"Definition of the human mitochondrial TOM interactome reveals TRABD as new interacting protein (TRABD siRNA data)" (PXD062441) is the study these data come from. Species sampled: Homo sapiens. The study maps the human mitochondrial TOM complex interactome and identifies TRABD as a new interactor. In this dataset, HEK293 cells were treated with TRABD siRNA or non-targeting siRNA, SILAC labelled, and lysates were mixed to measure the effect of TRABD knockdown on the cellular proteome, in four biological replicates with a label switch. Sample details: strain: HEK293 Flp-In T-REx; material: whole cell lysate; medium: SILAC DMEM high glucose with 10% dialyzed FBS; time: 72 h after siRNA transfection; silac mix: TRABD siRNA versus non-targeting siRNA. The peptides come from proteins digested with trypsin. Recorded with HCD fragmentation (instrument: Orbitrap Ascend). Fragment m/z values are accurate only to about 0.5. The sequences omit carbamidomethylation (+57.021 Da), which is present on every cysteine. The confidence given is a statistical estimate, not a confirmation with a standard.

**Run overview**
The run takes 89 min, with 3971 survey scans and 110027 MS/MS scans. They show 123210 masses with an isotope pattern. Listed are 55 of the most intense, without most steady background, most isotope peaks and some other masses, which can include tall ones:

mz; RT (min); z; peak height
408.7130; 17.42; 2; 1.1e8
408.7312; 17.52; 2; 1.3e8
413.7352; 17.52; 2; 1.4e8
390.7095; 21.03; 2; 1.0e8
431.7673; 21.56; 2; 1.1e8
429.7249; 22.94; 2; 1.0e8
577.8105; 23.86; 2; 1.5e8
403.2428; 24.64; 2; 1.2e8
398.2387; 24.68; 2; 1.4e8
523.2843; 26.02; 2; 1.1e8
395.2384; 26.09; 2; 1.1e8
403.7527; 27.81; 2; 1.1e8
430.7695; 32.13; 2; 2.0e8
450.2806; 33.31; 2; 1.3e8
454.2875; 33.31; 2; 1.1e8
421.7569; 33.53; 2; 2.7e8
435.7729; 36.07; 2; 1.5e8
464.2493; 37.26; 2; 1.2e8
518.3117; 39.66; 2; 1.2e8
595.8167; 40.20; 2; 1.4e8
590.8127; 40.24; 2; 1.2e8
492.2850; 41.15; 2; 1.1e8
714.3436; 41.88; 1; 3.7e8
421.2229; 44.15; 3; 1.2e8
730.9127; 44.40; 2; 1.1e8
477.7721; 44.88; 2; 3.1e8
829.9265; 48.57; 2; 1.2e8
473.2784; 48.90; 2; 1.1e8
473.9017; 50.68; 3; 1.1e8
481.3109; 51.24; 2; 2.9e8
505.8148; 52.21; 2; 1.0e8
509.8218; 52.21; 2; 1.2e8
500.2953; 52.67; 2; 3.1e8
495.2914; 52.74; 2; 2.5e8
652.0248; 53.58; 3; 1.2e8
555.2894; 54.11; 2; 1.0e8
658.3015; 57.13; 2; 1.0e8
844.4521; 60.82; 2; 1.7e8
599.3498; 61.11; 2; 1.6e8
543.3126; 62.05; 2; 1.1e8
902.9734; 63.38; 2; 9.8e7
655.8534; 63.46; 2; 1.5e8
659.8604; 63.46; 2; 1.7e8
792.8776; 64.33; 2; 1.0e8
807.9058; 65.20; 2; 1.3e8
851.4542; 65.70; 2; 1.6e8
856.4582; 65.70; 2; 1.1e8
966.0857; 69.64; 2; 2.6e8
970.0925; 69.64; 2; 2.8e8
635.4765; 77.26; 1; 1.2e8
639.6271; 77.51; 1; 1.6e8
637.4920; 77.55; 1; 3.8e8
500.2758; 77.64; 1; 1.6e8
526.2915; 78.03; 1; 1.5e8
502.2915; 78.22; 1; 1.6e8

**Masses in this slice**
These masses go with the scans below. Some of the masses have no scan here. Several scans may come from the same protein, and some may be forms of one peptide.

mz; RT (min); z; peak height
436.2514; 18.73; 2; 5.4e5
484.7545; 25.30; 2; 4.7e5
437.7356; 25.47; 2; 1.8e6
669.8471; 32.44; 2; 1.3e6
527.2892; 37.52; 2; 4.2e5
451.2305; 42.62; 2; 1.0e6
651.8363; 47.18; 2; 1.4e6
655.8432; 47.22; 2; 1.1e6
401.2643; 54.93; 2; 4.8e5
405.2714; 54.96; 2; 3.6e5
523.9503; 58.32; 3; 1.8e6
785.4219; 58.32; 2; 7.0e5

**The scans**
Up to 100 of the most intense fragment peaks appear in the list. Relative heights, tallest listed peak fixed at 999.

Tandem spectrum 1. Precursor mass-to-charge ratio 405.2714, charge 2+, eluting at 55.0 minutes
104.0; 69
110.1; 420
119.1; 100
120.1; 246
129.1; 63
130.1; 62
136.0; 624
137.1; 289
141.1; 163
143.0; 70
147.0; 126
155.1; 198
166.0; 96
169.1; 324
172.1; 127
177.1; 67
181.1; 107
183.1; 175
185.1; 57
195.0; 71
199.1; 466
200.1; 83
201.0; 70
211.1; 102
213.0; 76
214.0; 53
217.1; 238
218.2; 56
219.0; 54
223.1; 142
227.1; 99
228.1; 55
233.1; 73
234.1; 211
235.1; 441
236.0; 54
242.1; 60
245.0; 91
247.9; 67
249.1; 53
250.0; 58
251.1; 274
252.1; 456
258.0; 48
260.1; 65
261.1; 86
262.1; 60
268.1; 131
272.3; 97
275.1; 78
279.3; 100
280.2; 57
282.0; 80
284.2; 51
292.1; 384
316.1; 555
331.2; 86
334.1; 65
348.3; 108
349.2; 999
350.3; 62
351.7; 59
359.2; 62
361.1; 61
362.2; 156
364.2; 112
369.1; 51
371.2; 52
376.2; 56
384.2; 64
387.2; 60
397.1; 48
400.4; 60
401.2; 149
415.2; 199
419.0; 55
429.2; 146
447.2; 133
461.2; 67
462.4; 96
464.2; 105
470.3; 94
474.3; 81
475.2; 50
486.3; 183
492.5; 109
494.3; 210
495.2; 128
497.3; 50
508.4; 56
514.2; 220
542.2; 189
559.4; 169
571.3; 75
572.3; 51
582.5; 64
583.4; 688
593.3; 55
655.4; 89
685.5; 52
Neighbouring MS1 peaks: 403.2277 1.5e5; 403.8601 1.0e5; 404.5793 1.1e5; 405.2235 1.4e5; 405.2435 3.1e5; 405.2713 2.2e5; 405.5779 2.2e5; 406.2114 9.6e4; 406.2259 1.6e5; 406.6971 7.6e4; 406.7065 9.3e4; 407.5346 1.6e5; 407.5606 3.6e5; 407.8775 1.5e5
Match: LLPAFLK[Label:13C(6)15N(2)]
Probability: 0.99
What each peak is:
349.2,y6 2+
583.4,y5
199.1,a2
292.1,y5 2+
120.1,imm(F)
415.2,y3
155.1,y1
542.2,b5
486.3,y4
268.1,y2
227.1,b2
655.4,b6

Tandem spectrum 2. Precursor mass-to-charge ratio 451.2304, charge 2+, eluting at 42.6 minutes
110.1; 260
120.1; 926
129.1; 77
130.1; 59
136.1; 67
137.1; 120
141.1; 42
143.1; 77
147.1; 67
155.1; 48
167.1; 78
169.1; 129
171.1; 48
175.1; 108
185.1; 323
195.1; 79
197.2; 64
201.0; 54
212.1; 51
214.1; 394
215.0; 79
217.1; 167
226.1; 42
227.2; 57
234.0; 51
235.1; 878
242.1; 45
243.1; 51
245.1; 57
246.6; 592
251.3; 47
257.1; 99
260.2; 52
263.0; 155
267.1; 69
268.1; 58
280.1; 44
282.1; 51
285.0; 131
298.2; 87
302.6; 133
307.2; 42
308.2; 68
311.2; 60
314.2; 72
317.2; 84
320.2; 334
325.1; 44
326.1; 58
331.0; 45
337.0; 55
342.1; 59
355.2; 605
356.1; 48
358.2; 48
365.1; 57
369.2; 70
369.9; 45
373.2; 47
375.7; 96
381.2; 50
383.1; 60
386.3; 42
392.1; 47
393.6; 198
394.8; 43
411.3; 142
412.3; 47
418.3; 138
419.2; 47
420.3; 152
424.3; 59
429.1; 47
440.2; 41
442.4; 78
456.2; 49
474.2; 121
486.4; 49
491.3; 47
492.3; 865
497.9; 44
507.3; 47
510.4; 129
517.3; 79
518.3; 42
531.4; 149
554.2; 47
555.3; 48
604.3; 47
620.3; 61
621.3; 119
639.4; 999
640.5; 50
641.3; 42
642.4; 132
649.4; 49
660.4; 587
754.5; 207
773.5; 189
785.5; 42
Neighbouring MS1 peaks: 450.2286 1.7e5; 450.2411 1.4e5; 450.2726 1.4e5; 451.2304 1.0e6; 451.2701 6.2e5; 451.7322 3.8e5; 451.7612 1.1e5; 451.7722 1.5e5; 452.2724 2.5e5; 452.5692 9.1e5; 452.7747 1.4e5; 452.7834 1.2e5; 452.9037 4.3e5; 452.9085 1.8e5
Match: DFFHGLR[Label:13C(6)15N(4)]
Probability: 0.99
What each peak is:
639.4,y5
120.1,imm(F)
235.1,a2
492.3,y4
355.2,y3
246.6,y4 2+
320.2,y5 2+
185.1,y1
110.1,imm(H)
393.6,y6 2+
263.0,b2
474.2,y4-H2O
621.3,y5-H2O
298.2,y2
167.1,y1-H2O
245.1,b2-H2O
640.5,y5 13C
356.1,y3 13C
604.3,b5
392.1,b3-H2O
280.1,y2-H2O

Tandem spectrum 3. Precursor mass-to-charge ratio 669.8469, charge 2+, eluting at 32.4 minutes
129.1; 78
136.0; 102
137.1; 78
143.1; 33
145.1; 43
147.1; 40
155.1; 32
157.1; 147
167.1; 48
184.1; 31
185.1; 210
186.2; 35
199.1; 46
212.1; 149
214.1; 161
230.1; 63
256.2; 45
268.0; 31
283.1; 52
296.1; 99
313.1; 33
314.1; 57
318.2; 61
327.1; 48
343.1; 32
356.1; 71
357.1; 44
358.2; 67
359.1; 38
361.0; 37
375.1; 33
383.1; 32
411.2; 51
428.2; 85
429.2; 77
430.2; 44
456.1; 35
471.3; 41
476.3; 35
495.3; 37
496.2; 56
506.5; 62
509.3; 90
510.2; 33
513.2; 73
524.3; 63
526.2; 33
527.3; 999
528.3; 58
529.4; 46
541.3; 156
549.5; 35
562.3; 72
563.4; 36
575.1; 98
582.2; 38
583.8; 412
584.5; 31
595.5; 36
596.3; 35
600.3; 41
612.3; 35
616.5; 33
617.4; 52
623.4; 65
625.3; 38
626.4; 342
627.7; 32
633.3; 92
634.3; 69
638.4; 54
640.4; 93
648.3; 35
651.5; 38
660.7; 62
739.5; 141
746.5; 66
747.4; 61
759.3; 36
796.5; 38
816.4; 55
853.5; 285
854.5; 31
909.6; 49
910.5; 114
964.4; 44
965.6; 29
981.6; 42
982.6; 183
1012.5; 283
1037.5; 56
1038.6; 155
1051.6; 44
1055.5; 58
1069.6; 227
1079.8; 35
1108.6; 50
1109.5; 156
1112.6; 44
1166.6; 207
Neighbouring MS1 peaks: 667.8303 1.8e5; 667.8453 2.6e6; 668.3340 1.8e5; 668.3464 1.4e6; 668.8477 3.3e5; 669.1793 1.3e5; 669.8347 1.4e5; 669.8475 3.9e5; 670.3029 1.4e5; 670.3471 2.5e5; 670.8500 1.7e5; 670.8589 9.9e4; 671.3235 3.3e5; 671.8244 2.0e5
Match: ATPSENLVPSSAR[Label:13C(6)15N(4)]
Probability: 0.99
What each peak is:
527.3,y5
583.8,y11 2+
626.4,y6
853.5,y8
1069.6,y10
185.1,y1
1166.6,y11
982.6,y9
739.5,y7
509.3,y5-H2O
528.3,y5 13C
909.6,b9
256.2,y2
430.2,y4
1051.6,y10-H2O
145.1,a2
600.3,b6
582.2,b6-H2O
155.1,b2-H2O
854.5,y8 13C

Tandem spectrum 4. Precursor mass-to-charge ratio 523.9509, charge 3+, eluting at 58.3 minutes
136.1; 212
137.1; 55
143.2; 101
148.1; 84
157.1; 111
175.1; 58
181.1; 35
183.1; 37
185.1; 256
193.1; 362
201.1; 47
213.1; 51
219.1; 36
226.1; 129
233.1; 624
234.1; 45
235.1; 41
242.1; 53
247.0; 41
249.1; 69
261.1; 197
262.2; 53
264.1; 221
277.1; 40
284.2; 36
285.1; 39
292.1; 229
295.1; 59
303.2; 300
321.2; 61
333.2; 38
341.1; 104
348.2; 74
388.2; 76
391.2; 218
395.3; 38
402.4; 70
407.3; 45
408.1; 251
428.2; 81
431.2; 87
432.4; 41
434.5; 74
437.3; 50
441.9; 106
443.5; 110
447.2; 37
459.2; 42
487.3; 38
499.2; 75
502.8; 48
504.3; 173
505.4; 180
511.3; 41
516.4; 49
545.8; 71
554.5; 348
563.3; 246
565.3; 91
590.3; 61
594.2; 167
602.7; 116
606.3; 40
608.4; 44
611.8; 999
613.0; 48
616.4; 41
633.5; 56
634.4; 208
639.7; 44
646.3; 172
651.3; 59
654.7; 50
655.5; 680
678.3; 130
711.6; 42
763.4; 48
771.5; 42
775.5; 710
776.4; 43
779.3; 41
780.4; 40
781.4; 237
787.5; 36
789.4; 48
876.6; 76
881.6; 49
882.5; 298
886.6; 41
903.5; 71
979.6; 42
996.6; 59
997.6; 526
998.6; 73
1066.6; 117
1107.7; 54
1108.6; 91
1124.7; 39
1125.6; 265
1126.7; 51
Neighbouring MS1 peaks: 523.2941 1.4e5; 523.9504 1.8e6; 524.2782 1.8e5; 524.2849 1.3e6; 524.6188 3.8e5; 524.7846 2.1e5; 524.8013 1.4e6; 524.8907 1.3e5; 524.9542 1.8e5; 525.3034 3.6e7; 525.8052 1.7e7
Match: FLSPQDTFEALK[Label:13C(6)15N(2)]R[Label:13C(6)15N(4)]
Probability: 0.99
What each peak is:
611.8,y10 2+
655.5,y11 2+
233.1,a2
997.6,y8
554.5,y9-H2O 2+
303.2,y2-H2O
882.5,y7
1125.6,y9
185.1,y1
563.3,y9 2+
781.4,y6
391.2,y6 2+
634.4,y5
261.1,b2
505.4,y4
646.3,y11-H2O 2+
441.9,y7 2+
1108.6,y9-NH3 or a10
348.2,b3
434.5,y3
998.6,y8 13C
321.2,y2
1126.7,y9 13C
789.4,b7

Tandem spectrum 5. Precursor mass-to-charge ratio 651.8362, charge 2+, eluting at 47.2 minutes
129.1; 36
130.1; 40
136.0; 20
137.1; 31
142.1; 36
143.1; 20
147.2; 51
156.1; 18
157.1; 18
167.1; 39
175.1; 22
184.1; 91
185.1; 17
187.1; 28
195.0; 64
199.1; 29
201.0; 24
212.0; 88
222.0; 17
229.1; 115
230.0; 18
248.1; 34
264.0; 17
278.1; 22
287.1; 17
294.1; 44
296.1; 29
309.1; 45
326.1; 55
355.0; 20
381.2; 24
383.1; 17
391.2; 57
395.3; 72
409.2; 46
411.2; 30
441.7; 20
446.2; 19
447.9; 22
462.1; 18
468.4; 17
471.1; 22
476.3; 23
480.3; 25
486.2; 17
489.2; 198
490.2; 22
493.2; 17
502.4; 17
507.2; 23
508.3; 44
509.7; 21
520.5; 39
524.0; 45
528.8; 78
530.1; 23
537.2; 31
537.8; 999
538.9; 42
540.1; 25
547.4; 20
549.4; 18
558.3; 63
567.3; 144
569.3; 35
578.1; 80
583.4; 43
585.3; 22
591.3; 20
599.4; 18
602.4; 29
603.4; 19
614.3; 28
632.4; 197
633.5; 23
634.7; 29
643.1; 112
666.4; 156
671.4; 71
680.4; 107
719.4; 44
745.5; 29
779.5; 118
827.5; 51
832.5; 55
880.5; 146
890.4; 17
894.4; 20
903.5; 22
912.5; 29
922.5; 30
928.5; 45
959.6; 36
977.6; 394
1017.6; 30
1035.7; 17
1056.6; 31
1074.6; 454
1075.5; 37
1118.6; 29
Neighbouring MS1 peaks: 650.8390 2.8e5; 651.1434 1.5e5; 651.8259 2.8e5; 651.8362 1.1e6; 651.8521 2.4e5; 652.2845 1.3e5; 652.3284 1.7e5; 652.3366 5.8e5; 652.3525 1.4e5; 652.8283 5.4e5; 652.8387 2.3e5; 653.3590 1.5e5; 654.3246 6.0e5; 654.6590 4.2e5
Match: NNPPTLVGDFTK
Probability: 0.99
What each peak is:
537.8,y10 2+
1074.6,y10
977.6,y9
489.2,y9 2+
666.4,y6
880.5,y8
567.3,y5
779.5,y7
229.1,b2
643.1,prec-H2O 2+
212.0,b2-NH3
326.1,b3
147.2,y1
309.1,b3-NH3
719.4,b7-NH3
1075.5,y10 13C
959.6,y9-H2O
248.1,y2
1056.6,y10-H2O
507.2,b5-NH3

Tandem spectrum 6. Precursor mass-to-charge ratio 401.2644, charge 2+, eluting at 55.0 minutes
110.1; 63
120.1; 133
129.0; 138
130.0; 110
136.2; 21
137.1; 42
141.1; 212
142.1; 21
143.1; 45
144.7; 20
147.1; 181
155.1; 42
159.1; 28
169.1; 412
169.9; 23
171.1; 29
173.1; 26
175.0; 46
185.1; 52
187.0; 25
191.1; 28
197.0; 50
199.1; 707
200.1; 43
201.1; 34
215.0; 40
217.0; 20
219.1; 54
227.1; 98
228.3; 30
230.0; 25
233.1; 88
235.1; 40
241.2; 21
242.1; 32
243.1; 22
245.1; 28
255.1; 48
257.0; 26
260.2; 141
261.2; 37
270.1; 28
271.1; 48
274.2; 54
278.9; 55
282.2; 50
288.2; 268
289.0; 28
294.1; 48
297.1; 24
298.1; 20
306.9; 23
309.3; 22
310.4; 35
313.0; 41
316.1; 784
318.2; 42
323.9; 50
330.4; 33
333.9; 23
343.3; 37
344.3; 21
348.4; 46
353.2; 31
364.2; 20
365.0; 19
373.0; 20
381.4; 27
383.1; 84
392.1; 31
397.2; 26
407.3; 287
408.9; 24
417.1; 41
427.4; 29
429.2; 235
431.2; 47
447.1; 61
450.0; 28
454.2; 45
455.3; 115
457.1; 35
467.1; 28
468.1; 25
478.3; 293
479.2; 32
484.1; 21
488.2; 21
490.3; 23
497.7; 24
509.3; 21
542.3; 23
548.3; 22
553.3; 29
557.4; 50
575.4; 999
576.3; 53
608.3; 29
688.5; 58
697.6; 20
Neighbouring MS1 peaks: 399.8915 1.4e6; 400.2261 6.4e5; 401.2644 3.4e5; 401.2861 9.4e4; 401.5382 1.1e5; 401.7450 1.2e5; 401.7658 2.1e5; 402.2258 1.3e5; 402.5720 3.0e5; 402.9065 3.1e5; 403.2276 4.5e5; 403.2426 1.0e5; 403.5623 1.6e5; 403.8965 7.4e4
Against scan 1, the neutral mass is about 8.01 Da lighter. Shared peaks include that scan's b2 and b5. Shifted by that mass: scan 1's y1 to 147.1, y2 to 260.2, y3 to 407.3, y4 to 478.3, y5 to 575.4.
Match: LLPAFLK
Probability: 0.99
What each peak is:
575.4,y5
199.1,a2
478.3,y4
407.3,y3
288.2,y5 2+
147.1,y1
260.2,y2
129.0,y1-H2O
120.1,imm(F)
227.1,b2
576.3,y5 13C
479.2,y4 13C
542.3,b5

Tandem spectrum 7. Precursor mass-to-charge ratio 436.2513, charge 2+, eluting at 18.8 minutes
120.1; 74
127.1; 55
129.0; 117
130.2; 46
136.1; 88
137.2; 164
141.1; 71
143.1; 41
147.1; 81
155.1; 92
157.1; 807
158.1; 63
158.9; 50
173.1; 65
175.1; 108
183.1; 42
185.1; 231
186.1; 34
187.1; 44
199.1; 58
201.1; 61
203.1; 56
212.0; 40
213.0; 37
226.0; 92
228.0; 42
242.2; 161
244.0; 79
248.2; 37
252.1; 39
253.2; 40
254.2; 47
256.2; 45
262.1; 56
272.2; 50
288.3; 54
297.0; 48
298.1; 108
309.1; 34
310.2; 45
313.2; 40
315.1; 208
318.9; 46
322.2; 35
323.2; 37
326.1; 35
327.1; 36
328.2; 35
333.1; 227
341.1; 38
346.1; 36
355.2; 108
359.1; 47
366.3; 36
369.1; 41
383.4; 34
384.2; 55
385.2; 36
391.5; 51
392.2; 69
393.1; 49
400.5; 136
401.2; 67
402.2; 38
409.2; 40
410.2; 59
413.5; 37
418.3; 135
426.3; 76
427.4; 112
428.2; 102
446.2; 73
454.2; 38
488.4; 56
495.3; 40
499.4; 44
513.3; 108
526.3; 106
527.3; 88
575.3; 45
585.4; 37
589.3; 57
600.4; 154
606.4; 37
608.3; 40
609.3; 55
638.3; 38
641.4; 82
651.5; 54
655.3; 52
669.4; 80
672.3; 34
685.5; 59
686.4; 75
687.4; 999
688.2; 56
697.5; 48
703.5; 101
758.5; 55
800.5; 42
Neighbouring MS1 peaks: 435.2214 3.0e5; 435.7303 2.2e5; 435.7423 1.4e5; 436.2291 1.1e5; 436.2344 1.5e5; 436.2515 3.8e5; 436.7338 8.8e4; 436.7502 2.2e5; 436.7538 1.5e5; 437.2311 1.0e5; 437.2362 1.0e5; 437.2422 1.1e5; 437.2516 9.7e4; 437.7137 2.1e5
Match: AISSSAISK[Label:13C(6)15N(2)]
Probability: 0.99
What each peak is:
687.4,y7
157.1,a2
185.1,b2
137.2,y1-H2O
242.2,y2
600.4,y6
418.3,a5
427.4,prec-H2O 2+
513.3,y5
355.2,y3
155.1,y1
669.4,y7-H2O
426.3,y4
446.2,b5
688.2,y7 13C
272.2,b3
254.2,b3-H2O
499.4,b6-H2O
800.5,y8
495.3,y5-H2O
409.2,y4-NH3

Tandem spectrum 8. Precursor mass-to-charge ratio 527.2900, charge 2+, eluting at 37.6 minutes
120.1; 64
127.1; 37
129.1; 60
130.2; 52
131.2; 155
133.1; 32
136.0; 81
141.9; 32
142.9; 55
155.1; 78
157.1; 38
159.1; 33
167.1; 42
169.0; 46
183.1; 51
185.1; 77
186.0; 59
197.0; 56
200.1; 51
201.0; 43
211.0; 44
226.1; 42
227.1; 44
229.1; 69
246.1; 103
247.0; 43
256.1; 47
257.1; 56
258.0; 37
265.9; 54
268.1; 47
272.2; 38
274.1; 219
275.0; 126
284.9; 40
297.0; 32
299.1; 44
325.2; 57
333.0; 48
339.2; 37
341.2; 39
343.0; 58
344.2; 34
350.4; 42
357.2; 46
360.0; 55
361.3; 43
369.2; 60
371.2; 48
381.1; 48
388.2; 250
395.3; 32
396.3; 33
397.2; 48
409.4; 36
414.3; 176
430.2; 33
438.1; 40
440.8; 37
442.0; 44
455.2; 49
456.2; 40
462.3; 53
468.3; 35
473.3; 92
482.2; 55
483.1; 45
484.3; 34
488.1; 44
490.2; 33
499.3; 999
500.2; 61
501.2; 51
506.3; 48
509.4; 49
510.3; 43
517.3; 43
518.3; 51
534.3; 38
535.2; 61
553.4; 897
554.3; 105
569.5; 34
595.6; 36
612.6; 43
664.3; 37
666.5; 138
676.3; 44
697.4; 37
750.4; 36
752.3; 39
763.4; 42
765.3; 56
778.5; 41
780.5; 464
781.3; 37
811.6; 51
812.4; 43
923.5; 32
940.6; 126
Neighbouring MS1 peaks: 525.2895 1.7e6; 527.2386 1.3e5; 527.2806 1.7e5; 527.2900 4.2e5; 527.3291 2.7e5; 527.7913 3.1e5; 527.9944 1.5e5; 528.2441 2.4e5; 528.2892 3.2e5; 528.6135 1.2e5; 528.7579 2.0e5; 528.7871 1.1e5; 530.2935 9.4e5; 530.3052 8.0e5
Match: LCNIPLASR[Label:13C(6)15N(4)]
Probability: 0.99
What each peak is:
553.4,y5
780.5,y7
388.2,b3
274.1,b2
666.5,y6
940.6,y8
554.3,y5 13C
246.1,a2
473.3,a4
185.1,y1
371.2,b3-NH3
256.1,b2-H2O
167.1,y1-H2O
763.4,y7-NH3
272.2,y2
923.5,y8-NH3

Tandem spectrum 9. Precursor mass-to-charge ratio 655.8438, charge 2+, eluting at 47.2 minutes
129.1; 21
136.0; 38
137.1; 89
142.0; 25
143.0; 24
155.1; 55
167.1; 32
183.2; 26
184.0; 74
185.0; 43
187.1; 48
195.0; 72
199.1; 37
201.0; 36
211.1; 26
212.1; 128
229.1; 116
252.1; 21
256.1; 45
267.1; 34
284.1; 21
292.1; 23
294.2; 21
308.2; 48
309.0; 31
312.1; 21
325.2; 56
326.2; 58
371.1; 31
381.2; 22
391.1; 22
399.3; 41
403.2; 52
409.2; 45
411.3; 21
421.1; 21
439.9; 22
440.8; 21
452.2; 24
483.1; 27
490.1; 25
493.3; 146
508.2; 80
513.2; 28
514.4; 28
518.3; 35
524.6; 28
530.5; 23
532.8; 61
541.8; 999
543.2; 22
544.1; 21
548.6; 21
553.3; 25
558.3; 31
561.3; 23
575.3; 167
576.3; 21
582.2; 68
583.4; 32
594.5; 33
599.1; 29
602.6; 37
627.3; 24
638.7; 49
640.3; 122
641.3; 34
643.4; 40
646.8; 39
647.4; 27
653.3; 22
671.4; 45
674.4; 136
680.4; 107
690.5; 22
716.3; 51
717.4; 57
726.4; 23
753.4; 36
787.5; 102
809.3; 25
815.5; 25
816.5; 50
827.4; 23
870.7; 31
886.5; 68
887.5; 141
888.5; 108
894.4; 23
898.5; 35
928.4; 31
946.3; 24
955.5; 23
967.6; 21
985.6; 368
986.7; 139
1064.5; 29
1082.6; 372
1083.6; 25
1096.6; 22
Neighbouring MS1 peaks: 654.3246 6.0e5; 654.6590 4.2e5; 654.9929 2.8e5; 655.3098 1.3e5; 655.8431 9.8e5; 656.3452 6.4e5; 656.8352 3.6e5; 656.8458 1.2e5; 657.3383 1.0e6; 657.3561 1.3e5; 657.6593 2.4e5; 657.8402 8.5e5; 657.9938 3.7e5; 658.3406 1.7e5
Relative to scan 5, this peptide measures about 8.02 Da heavier. The peaks in common include scan 5's b2 and b3. Shifted by that mass: scan 5's y1 to 155.1, y2 to 256.1, y5 to 575.3, y6 to 674.4, y7 to 787.5.
Match: NNPPTLVGDFTK[Label:13C(6)15N(2)]
Probability: 0.99
What each peak is:
541.8,y10 2+
1082.6,y10
985.6,y9
575.3,y5
493.3,y9 2+
986.7,y9 13C
674.4,y6
212.1,b2-NH3
229.1,b2
888.5,y8
787.5,y7
137.1,y1-H2O
326.2,b3
155.1,y1
403.2,y3
308.2,b3-H2O
256.1,y2
201.0,a2
518.3,y4
558.3,y5-NH3
211.1,b2-H2O
1083.6,y10 13C
967.6,y9-H2O
576.3,y5 13C

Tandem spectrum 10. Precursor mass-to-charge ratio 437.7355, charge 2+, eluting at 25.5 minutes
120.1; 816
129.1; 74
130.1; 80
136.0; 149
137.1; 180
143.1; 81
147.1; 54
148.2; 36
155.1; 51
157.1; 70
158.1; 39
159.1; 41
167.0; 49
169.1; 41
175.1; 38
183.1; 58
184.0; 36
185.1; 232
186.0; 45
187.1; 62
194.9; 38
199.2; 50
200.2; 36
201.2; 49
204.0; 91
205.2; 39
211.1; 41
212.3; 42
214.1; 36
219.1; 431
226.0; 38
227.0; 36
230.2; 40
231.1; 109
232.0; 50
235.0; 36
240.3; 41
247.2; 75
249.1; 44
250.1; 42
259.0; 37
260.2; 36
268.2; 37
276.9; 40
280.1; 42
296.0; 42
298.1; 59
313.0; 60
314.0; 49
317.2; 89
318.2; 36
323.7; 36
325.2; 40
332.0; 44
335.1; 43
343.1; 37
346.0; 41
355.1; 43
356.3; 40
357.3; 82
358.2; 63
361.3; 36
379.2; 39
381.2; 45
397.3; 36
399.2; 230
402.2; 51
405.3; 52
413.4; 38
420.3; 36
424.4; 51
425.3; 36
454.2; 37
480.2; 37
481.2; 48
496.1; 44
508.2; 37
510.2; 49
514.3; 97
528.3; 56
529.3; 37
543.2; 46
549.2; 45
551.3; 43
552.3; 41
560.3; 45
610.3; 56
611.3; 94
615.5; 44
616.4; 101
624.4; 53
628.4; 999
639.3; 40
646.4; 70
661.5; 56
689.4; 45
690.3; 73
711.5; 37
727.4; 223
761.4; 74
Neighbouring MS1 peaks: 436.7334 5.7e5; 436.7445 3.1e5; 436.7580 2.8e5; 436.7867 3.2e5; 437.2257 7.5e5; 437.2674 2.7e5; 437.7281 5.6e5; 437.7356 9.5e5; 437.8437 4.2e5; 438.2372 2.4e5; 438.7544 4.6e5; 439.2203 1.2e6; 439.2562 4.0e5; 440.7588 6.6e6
Match: FVNDTLR[Label:13C(6)15N(4)]
Probability: 0.99
What each peak is:
628.4,y5
219.1,a2
185.1,y1
399.2,y3
727.4,y6
514.3,y4
611.3,y5-NH3
247.2,b2
690.3,b6
298.1,y2
610.3,y5-H2O
381.2,y3-H2O

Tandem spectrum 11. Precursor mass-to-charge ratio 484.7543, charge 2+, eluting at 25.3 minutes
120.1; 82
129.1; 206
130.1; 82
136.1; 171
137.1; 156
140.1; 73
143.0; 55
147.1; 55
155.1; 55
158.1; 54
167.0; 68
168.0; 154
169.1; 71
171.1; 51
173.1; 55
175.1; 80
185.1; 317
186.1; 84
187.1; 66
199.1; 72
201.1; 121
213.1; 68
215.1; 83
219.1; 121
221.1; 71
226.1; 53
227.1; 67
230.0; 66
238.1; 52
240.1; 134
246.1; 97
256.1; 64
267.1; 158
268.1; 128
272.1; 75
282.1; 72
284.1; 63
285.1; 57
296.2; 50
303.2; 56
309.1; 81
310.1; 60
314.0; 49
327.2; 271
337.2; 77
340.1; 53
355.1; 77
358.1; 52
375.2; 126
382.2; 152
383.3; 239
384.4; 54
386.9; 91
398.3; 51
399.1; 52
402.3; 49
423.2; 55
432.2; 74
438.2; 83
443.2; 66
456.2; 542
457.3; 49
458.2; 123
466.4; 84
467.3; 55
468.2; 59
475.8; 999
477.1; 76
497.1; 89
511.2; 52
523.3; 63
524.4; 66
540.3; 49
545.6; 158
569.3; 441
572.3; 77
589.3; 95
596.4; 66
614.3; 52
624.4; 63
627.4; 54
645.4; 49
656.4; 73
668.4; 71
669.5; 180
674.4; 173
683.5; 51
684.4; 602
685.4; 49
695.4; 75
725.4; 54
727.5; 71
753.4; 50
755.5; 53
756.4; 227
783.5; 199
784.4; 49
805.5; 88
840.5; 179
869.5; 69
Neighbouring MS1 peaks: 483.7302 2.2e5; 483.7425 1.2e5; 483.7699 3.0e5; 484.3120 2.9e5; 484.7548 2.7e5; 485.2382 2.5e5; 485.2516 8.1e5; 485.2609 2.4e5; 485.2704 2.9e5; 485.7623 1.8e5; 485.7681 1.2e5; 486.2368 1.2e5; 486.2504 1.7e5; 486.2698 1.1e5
Match: QGVDIEAAR[Label:13C(6)15N(4)]
Probability: 0.99
What each peak is:
475.8,prec-H2O 2+
684.4,y6
456.2,y4
569.3,y5
185.1,y1
327.2,y3
383.3,b4-NH3 or y7-H2O 2+
756.4,a8
783.5,y7
840.5,y8
267.1,b3-H2O
168.0,b2-H2O
382.2,b4-H2O
186.1,b2
438.2,y4-H2O
309.1,y3-H2O
695.4,b7-H2O
256.1,y2
158.1,a2
238.1,y2-H2O
685.4,y6 13C
457.3,y4 13C

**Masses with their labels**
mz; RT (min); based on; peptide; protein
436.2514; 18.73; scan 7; AISSSAISK[Label:13C(6)15N(2)]; CPSF7
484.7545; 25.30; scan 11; QGVDIEAAR[Label:13C(6)15N(4)]; PPP1R12A
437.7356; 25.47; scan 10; FVNDTLR[Label:13C(6)15N(4)]; CWC15
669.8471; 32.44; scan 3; ATPSENLVPSSAR[Label:13C(6)15N(4)]; CPSF7
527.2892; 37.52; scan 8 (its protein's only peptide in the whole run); LCNIPLASR[Label:13C(6)15N(4)]; ZFPL1 (rests on one peptide)
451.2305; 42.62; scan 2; DFFHGLR[Label:13C(6)15N(4)]; RBM12
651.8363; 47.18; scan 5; NNPPTLVGDFTK; STK26
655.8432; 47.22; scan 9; NNPPTLVGDFTK[Label:13C(6)15N(2)]; STK26
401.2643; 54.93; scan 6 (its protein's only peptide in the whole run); LLPAFLK; POLR3B (rests on one peptide)
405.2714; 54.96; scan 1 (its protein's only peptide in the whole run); LLPAFLK[Label:13C(6)15N(2)]; POLR3B (rests on one peptide)
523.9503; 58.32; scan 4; FLSPQDTFEALK[Label:13C(6)15N(2)]R[Label:13C(6)15N(4)]; RBM12
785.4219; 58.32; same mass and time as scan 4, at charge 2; FLSPQDTFEALK[Label:13C(6)15N(2)]R[Label:13C(6)15N(4)]; RBM12

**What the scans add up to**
- Scans 2 and 4: 2 peptides of RNA-binding protein 12 (RBM12, Q9NTZ6). These scans cover residues 322-328 and 350-362 of its 932 residues.
- Scans 3 and 7: 2 peptides of Cleavage and polyadenylation specificity factor subunit 7 (CPSF7, Q8N684). These scans cover residues 202-214 and 346-354 of its 471 residues.